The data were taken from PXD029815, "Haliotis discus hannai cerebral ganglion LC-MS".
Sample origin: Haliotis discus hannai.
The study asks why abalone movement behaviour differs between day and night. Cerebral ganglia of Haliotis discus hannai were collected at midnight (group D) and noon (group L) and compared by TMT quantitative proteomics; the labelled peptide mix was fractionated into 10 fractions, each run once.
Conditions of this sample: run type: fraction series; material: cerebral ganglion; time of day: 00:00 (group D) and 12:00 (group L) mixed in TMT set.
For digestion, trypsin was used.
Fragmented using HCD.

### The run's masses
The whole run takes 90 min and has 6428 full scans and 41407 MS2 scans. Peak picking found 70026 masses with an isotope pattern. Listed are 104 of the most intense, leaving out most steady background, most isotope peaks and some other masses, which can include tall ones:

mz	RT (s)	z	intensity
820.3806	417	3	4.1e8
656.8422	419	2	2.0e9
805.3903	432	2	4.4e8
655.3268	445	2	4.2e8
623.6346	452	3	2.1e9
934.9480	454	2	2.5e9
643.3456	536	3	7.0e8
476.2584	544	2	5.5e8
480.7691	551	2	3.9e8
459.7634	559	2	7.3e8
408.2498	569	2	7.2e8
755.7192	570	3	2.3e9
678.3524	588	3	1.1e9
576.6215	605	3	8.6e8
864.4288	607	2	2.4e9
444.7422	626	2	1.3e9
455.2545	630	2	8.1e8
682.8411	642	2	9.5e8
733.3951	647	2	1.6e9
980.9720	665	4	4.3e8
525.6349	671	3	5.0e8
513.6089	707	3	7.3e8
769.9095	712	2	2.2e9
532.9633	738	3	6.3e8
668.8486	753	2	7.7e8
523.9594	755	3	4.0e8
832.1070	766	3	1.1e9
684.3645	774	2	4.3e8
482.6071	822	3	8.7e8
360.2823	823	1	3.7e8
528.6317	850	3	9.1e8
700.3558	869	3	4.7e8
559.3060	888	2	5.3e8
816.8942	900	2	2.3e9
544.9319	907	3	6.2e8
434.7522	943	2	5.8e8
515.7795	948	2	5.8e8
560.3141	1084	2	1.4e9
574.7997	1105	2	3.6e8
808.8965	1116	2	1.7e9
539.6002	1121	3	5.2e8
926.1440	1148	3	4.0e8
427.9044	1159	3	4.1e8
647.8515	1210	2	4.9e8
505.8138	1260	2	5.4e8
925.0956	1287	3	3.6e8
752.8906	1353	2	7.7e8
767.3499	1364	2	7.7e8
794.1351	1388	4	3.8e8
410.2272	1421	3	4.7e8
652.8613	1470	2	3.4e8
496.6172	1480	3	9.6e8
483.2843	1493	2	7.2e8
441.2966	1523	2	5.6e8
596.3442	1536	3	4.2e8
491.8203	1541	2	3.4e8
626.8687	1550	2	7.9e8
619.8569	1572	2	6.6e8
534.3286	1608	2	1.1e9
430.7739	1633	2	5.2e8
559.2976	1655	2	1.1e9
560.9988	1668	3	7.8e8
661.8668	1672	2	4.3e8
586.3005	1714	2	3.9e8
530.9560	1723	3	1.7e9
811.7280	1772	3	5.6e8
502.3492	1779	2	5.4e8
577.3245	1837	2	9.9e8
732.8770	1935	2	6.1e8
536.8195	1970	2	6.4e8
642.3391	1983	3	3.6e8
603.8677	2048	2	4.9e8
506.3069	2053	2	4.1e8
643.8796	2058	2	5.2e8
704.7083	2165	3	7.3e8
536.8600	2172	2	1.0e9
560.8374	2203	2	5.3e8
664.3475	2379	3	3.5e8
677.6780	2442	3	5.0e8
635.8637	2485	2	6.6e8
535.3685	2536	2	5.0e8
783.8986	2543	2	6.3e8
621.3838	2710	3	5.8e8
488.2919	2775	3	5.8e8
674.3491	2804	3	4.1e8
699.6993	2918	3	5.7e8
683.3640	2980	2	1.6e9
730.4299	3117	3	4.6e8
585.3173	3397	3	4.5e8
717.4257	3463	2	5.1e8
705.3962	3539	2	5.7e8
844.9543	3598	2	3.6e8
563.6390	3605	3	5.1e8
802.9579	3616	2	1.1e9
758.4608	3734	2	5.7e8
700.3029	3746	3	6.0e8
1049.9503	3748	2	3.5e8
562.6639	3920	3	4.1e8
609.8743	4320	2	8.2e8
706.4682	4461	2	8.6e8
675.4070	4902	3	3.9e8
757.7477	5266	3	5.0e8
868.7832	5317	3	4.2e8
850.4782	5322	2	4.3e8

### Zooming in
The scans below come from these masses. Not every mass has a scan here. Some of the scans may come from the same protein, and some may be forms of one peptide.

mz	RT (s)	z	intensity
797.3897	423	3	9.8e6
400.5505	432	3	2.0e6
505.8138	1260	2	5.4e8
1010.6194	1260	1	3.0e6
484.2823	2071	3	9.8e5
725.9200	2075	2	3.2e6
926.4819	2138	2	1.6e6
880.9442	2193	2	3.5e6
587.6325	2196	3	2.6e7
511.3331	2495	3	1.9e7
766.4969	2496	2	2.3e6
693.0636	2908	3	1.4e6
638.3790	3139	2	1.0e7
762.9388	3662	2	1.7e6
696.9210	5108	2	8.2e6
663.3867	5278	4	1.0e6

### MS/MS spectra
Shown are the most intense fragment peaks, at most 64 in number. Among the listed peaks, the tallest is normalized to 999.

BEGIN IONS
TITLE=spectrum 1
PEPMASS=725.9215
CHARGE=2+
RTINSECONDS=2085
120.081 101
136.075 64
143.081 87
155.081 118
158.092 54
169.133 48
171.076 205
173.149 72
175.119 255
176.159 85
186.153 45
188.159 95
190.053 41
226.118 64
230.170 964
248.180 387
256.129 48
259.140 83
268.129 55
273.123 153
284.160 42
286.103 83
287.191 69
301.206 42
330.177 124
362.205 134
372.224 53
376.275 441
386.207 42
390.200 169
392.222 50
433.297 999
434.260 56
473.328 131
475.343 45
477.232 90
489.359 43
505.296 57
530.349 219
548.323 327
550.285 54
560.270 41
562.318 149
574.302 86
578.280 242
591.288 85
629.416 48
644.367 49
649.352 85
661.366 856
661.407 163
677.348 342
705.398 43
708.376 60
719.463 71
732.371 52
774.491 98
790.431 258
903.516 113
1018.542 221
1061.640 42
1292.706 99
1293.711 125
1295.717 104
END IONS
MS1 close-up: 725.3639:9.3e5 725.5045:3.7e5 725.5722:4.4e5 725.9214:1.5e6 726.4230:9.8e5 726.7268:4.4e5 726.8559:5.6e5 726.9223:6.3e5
Proposed peptide: [+229.1629]-C[+57.0215]STVILN[+0.9840]GK[+229.1629], probability 99%
Annotated peaks: 376.28 (y1+); 433.30 (y2+); 548.32 (y3+); 661.41 (y4+); 774.49 (y5+); 1061.64 (y8+); 390.20 (b1+); 477.23 (b2+); 578.28 (b3+); 677.35 (b4+); 790.43 (b5+); 903.52 (b6+); 1018.54 (b7+); 560.27 (b3-H2O+); 362.21 (a1+); 550.29 (a3+); 649.35 (a4+); 230.17 (cleaved tag)

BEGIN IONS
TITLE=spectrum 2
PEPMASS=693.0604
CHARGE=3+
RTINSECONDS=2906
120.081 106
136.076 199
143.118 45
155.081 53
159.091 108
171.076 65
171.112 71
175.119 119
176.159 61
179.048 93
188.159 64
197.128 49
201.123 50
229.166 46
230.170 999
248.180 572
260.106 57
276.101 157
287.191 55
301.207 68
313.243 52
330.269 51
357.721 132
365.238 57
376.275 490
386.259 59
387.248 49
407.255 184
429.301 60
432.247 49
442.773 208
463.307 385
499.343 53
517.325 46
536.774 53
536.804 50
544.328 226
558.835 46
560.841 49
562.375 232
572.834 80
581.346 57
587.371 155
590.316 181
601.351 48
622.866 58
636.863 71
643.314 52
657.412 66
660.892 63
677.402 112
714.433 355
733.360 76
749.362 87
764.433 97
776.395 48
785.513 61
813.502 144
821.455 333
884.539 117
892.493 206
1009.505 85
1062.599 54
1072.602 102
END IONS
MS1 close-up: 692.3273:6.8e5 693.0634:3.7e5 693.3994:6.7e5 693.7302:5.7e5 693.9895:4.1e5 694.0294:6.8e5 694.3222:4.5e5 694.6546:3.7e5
Proposed peptide: K[+229.1629]ADIGVAMGIAGSDVSK[+229.1629], probability 90% or [+229.1629]-KADIGVAMGIAGSDVSK[+229.1629], probability 10%
Annotated peaks (top candidate): 376.28 (y1+); 463.31 (y2+); 562.38 (y3+); 677.40 (y4+); 764.43 (y5+); 821.46 (y6+); 892.49 (y7+); 1062.60 (y9+); 429.30 (b2+); 544.33 (b3+); 657.41 (b4+); 714.43 (b5+); 357.72 (b5++); 813.50 (b6+); 407.26 (b6++); 884.54 (b7+); 442.77 (b7++); 1072.60 (b9+); 536.80 (b9++); 330.27 (a1+); 143.12 (internal-IG-CO); 171.11 (internal-IG); 260.11 (internal-AMG); 230.17 (cleaved tag)

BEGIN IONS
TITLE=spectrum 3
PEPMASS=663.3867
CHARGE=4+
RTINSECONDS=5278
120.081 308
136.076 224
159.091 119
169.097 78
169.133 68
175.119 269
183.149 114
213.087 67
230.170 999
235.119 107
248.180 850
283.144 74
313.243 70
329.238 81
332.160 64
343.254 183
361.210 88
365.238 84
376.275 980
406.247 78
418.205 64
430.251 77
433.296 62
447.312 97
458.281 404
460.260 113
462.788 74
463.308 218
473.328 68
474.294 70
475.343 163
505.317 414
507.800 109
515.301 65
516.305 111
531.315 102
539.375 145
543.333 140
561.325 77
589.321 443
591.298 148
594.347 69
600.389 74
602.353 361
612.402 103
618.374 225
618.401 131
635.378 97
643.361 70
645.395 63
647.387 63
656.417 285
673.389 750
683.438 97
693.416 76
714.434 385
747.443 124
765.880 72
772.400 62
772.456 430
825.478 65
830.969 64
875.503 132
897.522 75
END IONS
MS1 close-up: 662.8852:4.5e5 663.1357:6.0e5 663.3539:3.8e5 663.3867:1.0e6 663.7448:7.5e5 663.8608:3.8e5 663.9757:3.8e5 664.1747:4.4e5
Proposed peptide: [+229.1629]-MLGAAVVESDK[+229.1629]TIQELEK[+229.1629] at M+2, probability 99%
Annotated peaks: 376.28 (y1+); 505.32 (y2+); 618.40 (y3+); 747.44 (y4+); 875.50 (y5+); 361.21 (b1+); 474.29 (b2+); 531.32 (b3+); 602.35 (b4+); 673.39 (b5+); 772.46 (b6+); 830.97 (b12++); 600.39 (y3-H2O+); 645.40 (a5+); 230.17 (cleaved tag)

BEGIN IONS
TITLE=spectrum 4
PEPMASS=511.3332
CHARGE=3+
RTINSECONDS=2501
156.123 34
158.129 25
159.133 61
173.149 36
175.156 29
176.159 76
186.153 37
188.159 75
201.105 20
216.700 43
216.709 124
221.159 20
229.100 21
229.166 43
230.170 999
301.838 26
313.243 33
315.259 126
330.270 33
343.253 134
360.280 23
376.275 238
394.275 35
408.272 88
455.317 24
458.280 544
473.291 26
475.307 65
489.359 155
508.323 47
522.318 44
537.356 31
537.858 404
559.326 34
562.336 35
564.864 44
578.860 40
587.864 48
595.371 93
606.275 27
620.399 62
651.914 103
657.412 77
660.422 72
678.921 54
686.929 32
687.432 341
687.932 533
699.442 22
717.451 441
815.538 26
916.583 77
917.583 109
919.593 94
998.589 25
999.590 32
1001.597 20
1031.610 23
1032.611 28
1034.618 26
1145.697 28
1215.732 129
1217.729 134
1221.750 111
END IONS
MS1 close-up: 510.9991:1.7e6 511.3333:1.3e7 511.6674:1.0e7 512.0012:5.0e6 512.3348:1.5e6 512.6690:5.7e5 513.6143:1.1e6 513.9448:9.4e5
Proposed peptide: [+229.1629]-IDK[+229.1629]PMLK[+229.1629], probability 99%
Annotated peaks: 376.28 (y1+); 489.36 (y2+); 620.40 (y3+); 717.45 (y4+); 537.86 (y5++); 595.37 (y6++); 343.25 (b1+); 458.28 (b2+); 815.54 (b3+); 408.27 (b3++); 522.32 (b5++); 578.86 (b6++); 699.44 (y4-H2O+); 315.26 (a1+); 230.17 (cleaved tag)

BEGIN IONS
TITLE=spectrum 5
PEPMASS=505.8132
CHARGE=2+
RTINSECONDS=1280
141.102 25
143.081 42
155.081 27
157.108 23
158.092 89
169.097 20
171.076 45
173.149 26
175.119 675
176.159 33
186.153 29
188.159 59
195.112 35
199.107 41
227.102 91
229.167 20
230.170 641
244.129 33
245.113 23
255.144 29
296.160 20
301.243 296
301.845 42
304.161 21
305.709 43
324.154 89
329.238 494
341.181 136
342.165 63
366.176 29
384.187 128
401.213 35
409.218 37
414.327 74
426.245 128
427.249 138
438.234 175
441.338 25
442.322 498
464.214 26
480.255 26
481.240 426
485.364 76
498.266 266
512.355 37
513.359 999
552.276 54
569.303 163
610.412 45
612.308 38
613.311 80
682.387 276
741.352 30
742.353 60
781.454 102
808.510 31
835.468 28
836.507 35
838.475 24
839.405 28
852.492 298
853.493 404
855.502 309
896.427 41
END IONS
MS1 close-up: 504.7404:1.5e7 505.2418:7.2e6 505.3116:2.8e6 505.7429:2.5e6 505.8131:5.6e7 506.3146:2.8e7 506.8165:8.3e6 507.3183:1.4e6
Proposed peptide: [+229.1629]-VIAPPER, probability 99%
Annotated peaks: 175.12 (y1+); 304.16 (y2+); 401.21 (y3+); 498.27 (y4+); 569.30 (y5+); 682.39 (y6+); 329.24 (b1+); 442.32 (b2+); 513.36 (b3+); 610.41 (b4+); 836.51 (b6+); 157.11 (y1-H2O+); 158.09 (y1-NH3+); 384.19 (y3-NH3+); 480.26 (y4-H2O+); 481.24 (y4-NH3+); 552.28 (y5-NH3+); 301.24 (a1+); 414.33 (a2+); 485.36 (a3+); 808.51 (a6+); 141.10 (internal-AP-CO); 169.10 (internal-AP); 195.11 (internal-PP); 199.11 (internal-PE-CO); 227.10 (internal-PE); 324.15 (internal-PPE); 230.17 (cleaved tag)

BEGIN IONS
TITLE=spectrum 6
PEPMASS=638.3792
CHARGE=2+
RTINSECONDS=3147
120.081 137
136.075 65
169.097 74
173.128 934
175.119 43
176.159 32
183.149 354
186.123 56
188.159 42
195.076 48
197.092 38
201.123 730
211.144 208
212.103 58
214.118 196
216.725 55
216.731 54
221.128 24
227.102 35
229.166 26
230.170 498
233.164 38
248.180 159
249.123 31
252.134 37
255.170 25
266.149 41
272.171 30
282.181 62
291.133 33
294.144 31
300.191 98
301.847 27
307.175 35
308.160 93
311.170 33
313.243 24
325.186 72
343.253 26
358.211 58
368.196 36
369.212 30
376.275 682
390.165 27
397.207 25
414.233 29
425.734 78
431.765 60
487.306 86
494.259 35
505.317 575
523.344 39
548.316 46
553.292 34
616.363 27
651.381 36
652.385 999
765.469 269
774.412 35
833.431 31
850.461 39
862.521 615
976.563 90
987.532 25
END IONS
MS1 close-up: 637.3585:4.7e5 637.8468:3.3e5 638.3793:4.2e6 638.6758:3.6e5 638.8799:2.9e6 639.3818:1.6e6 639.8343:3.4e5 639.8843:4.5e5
Proposed peptide: TVVNPLFEK[+229.1629], probability 99%
Annotated peaks: 376.28 (y1+); 505.32 (y2+); 652.39 (y3+); 765.47 (y4+); 862.52 (y5+); 431.77 (y5++); 976.56 (y6+); 201.12 (b2+); 300.19 (b3+); 414.23 (b4+); 487.31 (y2-H2O+); 282.18 (b3-H2O+); 397.21 (b4-NH3+); 494.26 (b5-NH3+); 173.13 (a2+); 183.15 (internal-PL-CO); 186.12 (internal-VN-CO); 211.14 (internal-PL); 212.10 (internal-NP); 214.12 (internal-VN); 311.17 (internal-VNP); 325.19 (internal-NPL); 358.21 (internal-PLF); 120.08 (immonium F); 230.17 (cleaved tag)

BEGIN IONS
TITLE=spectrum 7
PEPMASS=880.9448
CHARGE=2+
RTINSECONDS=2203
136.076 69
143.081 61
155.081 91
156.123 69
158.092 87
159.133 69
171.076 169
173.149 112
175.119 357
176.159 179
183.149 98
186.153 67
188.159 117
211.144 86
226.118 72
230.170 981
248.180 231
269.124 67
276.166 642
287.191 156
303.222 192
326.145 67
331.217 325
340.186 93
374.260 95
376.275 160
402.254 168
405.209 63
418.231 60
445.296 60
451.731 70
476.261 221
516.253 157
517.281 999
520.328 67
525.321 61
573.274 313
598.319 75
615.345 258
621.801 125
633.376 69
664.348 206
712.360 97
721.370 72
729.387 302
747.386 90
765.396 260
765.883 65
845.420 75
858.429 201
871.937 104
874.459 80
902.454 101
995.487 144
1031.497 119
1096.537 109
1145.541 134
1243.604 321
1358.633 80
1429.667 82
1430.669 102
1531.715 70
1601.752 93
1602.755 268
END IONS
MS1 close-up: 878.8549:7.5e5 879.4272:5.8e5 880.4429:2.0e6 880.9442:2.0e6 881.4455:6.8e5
Proposed peptide: [+229.1629]-TADFTHENPLETR at M+1, probability 99%
Annotated peaks: 175.12 (y1+); 276.17 (y2+); 405.21 (y3+); 615.35 (y5+); 729.39 (y6+); 858.43 (y7+); 995.49 (y8+); 1096.54 (y9+); 1243.60 (y10+); 1358.63 (y11+); 1429.67 (y12+); 331.22 (b1+); 402.25 (b2+); 517.28 (b3+); 664.35 (b4+); 765.40 (b5+); 902.45 (b6+); 451.73 (b6++); 1031.50 (b7+); 516.25 (b7++); 1145.54 (b8+); 573.27 (b8++); 621.80 (b9++); 158.09 (y1-NH3+); 598.32 (y5-NH3+); 712.36 (y6-NH3+); 747.39 (b5-H2O+); 303.22 (a1+); 374.26 (a2+); 874.46 (a6+); 871.94 (p-NH3++); 183.15 (internal-PL-CO); 211.14 (internal-PL); 340.19 (internal-PLE); 230.17 (cleaved tag); 1430.67 (y12+ 13C)

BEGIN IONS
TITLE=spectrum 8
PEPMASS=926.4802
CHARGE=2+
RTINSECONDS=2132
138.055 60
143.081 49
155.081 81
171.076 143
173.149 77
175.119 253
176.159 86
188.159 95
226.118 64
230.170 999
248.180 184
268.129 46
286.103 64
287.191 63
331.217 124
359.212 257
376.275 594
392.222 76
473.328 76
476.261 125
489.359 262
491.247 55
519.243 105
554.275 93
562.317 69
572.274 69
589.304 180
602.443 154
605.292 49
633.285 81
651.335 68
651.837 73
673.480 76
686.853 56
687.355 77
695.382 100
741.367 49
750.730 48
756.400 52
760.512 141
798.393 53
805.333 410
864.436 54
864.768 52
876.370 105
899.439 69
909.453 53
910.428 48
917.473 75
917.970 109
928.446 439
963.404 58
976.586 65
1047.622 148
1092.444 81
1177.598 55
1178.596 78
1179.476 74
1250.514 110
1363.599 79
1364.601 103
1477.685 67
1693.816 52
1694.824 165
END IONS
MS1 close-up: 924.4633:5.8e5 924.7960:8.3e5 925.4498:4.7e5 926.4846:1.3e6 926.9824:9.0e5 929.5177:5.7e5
Proposed peptide: [+229.1629]-EC[+57.0215]NGDASESALLK[+229.1629], probability 99%
Annotated peaks: 376.28 (y1+); 489.36 (y2+); 602.44 (y3+); 673.48 (y4+); 760.51 (y5+); 976.59 (y7+); 1047.62 (y8+); 359.21 (b1+); 519.24 (b2+); 633.29 (b3+); 805.33 (b5+); 876.37 (b6+); 963.40 (b7+); 1092.44 (b8+); 1179.48 (b9+); 1250.51 (b10+); 1363.60 (b11+); 331.22 (a1+); 491.25 (a2+); 605.29 (a3+); 917.47 (p-H2O++); 917.97 (p-NH3++); 230.17 (cleaved tag); 1364.60 (b11+ 13C)

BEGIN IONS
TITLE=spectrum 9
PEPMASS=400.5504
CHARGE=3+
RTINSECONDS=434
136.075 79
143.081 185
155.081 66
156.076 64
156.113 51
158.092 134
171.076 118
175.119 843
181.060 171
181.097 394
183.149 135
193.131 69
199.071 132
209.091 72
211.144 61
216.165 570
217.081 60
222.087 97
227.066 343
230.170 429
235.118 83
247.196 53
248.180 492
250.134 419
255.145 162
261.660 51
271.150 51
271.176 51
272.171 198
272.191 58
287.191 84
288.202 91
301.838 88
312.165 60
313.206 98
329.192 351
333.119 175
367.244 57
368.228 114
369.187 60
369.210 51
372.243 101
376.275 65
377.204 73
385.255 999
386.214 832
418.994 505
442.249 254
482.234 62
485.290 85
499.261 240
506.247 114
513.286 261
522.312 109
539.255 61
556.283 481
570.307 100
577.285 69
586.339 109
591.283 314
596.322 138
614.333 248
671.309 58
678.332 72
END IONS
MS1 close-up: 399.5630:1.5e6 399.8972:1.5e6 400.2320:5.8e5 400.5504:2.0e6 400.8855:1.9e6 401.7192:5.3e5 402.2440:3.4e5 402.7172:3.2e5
Proposed peptide: [+229.1629]-M[+15.9949]EATHPIR, probability 99%
Annotated peaks: 175.12 (y1+); 288.20 (y2+); 385.26 (y3+); 193.13 (y3++); 522.31 (y4+); 261.66 (y4++); 377.20 (b1+); 506.25 (b2+); 577.29 (b3+); 678.33 (b4+); 158.09 (y1-NH3+); 271.18 (y2-NH3+); 367.24 (y3-H2O+); 368.23 (y3-NH3+); 442.25 (b2-CH4SO+); 513.29 (b3-CH4SO+); 614.33 (b4-CH4SO+); 230.17 (cleaved tag)

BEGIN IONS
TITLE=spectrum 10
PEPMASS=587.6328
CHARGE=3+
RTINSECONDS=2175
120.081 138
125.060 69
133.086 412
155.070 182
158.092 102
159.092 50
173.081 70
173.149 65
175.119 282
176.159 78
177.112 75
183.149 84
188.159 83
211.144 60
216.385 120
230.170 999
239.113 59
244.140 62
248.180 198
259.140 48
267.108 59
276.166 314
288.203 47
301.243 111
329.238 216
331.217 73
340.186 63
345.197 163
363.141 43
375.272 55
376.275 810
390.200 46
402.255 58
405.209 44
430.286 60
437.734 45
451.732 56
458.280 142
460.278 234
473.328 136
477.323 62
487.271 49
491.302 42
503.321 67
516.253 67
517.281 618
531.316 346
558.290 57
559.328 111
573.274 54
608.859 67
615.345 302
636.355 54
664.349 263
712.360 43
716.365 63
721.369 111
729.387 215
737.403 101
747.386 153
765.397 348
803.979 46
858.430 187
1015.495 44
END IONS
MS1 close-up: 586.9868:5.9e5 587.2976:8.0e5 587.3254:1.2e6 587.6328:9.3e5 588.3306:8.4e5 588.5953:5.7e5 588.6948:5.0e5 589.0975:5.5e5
Proposed peptide: [+229.1629]-TADFTHENPLETR at M+1, probability 99%
Annotated peaks: 175.12 (y1+); 276.17 (y2+); 405.21 (y3+); 615.35 (y5+); 729.39 (y6+); 858.43 (y7+); 331.22 (b1+); 402.26 (b2+); 517.28 (b3+); 664.35 (b4+); 765.40 (b5+); 451.73 (b6++); 516.25 (b7++); 573.27 (b8++); 158.09 (y1-NH3+); 259.14 (y2-NH3+); 712.36 (y6-NH3+); 747.39 (b5-H2O+); 636.36 (a4+); 737.40 (a5+); 340.19 (internal-PLE); 120.08 (immonium F); 230.17 (cleaved tag)

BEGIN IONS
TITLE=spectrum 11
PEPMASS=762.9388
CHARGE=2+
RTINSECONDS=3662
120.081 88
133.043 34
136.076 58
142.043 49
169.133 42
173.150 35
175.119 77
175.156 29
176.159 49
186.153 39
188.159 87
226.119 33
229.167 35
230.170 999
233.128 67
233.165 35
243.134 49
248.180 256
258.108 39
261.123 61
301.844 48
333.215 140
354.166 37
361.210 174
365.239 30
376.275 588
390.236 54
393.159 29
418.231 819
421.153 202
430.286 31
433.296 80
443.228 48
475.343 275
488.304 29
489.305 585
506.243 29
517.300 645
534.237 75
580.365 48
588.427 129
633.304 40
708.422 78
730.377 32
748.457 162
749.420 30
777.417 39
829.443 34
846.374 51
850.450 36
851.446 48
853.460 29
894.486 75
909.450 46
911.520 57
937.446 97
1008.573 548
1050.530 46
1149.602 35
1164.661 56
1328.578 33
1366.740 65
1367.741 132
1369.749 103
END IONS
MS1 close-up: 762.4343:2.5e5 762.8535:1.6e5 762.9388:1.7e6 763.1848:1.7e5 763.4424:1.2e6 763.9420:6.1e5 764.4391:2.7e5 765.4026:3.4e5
Proposed peptide: [+229.1629]-MGVPYC[+57.0215]IVK[+229.1629], probability 99%
Annotated peaks: 376.28 (y1+); 475.34 (y2+); 588.43 (y3+); 748.46 (y4+); 911.52 (y5+); 1008.57 (y6+); 1164.66 (y8+); 361.21 (b1+); 418.23 (b2+); 517.30 (b3+); 777.42 (b5+); 937.45 (b6+); 1050.53 (b7+); 1149.60 (b8+); 894.49 (y5-NH3+); 333.22 (a1+); 390.24 (a2+); 489.31 (a3+); 749.42 (a5+); 909.45 (a6+); 233.13 (internal-PY-CO); 261.12 (internal-PY); 421.15 (internal-PYC[+57.0215]); 534.24 (internal-PYC[+57.0215]I); 633.30 (internal-PYC[+57.0215]IV); 133.04 (immonium C(cam)); 136.08 (immonium Y); 230.17 (cleaved tag)

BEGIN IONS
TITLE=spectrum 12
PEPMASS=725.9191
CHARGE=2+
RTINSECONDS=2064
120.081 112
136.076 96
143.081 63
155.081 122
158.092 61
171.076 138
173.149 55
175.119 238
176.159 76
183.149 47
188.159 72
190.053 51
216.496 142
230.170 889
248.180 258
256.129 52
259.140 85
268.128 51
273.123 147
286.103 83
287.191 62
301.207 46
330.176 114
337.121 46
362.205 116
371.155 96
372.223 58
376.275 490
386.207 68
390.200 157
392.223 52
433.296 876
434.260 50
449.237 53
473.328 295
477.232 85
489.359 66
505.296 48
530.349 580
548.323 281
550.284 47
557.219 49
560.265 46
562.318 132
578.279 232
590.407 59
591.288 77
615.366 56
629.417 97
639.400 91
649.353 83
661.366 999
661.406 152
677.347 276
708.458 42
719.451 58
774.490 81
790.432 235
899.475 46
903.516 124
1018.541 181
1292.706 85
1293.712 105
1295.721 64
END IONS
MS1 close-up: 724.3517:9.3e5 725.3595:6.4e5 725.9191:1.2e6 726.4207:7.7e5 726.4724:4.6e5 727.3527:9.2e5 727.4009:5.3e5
Same precursor as scan 1 and at about the same time. Recurring here: that scan's b5+, b6+, b7+, y1+, y2+, y3+, y4+ and y5+.
Proposed peptide: [+229.1629]-C[+57.0215]STVILN[+0.9840]GK[+229.1629], probability 99%
Annotated peaks: 376.28 (y1+); 433.30 (y2+); 548.32 (y3+); 661.41 (y4+); 774.49 (y5+); 390.20 (b1+); 477.23 (b2+); 578.28 (b3+); 677.35 (b4+); 790.43 (b5+); 903.52 (b6+); 1018.54 (b7+); 560.27 (b3-H2O+); 362.21 (a1+); 449.24 (a2+); 550.28 (a3+); 649.35 (a4+); 230.17 (cleaved tag)

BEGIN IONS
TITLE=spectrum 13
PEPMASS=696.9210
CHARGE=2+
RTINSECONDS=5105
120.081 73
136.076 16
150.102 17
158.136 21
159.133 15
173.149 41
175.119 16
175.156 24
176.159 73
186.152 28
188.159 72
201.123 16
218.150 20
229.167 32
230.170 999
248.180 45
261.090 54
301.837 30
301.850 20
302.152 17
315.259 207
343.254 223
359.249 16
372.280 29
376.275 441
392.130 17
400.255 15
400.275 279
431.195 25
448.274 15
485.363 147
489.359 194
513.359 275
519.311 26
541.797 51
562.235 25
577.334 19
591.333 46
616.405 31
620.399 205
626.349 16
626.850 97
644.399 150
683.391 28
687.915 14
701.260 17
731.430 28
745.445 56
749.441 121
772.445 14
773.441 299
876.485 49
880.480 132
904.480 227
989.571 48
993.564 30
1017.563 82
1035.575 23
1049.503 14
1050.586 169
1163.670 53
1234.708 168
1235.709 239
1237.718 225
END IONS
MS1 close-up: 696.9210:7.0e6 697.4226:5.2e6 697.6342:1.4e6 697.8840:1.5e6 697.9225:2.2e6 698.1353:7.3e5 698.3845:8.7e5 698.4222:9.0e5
Proposed peptide: [+229.1629]-LGLMEMIK[+229.1629], probability 99%
Annotated peaks: 376.28 (y1+); 489.36 (y2+); 620.40 (y3+); 749.44 (y4+); 880.48 (y5+); 993.56 (y6+); 1050.59 (y7+); 343.25 (b1+); 400.28 (b2+); 513.36 (b3+); 644.40 (b4+); 773.44 (b5+); 904.48 (b6+); 1017.56 (b7+); 359.25 (y1-NH3+); 731.43 (y4-H2O+); 315.26 (a1+); 372.28 (a2+); 485.36 (a3+); 616.41 (a4+); 745.45 (a5+); 876.49 (a6+); 989.57 (a7+); 687.92 (p-H2O++); 261.09 (internal-ME); 302.15 (internal-GLM); 392.13 (internal-MEM); 431.20 (internal-GLME); 230.17 (cleaved tag)

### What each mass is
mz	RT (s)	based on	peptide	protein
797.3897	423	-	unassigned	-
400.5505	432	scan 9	[+229.1629]-M[+15.9949]EATHPIR	14-3-3zeta (A0A977THL2)
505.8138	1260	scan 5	[+229.1629]-VIAPPER	Actin (Q6U1K1)
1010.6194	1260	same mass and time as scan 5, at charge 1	[+229.1629]-VIAPPER	Actin (Q6U1K1)
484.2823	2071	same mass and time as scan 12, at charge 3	[+229.1629]-C[+57.0215]STVILN[+0.9840]GK[+229.1629]	Sodium/potassium-transporting ATPase subunit alpha (A0A386IQA3)
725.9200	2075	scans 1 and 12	[+229.1629]-C[+57.0215]STVILN[+0.9840]GK[+229.1629]	Sodium/potassium-transporting ATPase subunit alpha (A0A386IQA3)
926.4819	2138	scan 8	[+229.1629]-EC[+57.0215]NGDASESALLK[+229.1629]	Sodium/potassium-transporting ATPase subunit alpha (A0A386IQA3)
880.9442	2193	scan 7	[+229.1629]-TADFTHENPLETR at M+1	Sodium/potassium-transporting ATPase subunit alpha (A0A386IQA3)
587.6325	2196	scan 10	[+229.1629]-TADFTHENPLETR at M+1	Sodium/potassium-transporting ATPase subunit alpha (A0A386IQA3)
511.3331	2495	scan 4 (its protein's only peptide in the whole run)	[+229.1629]-IDK[+229.1629]PMLK[+229.1629]	RPL8 (rests on one peptide)
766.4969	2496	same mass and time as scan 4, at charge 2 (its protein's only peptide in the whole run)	[+229.1629]-IDK[+229.1629]PMLK[+229.1629]	RPL8 (rests on one peptide)
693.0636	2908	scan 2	K[+229.1629]ADIGVAMGIAGSDVSK[+229.1629] (site uncertain)	Sodium/potassium-transporting ATPase subunit alpha (A0A386IQA3)
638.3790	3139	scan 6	TVVNPLFEK[+229.1629]	RPL7A
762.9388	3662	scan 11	[+229.1629]-MGVPYC[+57.0215]IVK[+229.1629]	RPL7A
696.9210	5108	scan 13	[+229.1629]-LGLMEMIK[+229.1629]	Gpdc1
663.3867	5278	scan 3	[+229.1629]-MLGAAVVESDK[+229.1629]TIQELEK[+229.1629] at M+2	Gpdc1

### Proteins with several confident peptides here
- Scans 1, 2, 7, 8, 10 and 12: 4 peptides of Sodium/potassium-transporting ATPase subunit alpha (A0A386IQA3, Haliotis discus). These scans cover residues 237-249, 455-467, 527-535 and 736-752 of its 1032 residues.
- Scans 3 and 13: 2 peptides of Glycerol-3-phosphate dehydrogenase [NAD(+)] (Gpdc1, A0A4Y1XS90, Haliotis discus). These scans cover residues 231-238 and 272-289 of its 349 residues.
- Scans 6 and 11: 2 peptides of 60S ribosomal protein L7a (RPL7A, A0A0H4PIL4, Haliotis discus). These scans cover residues 19-27 and 170-178 of its 218 residues.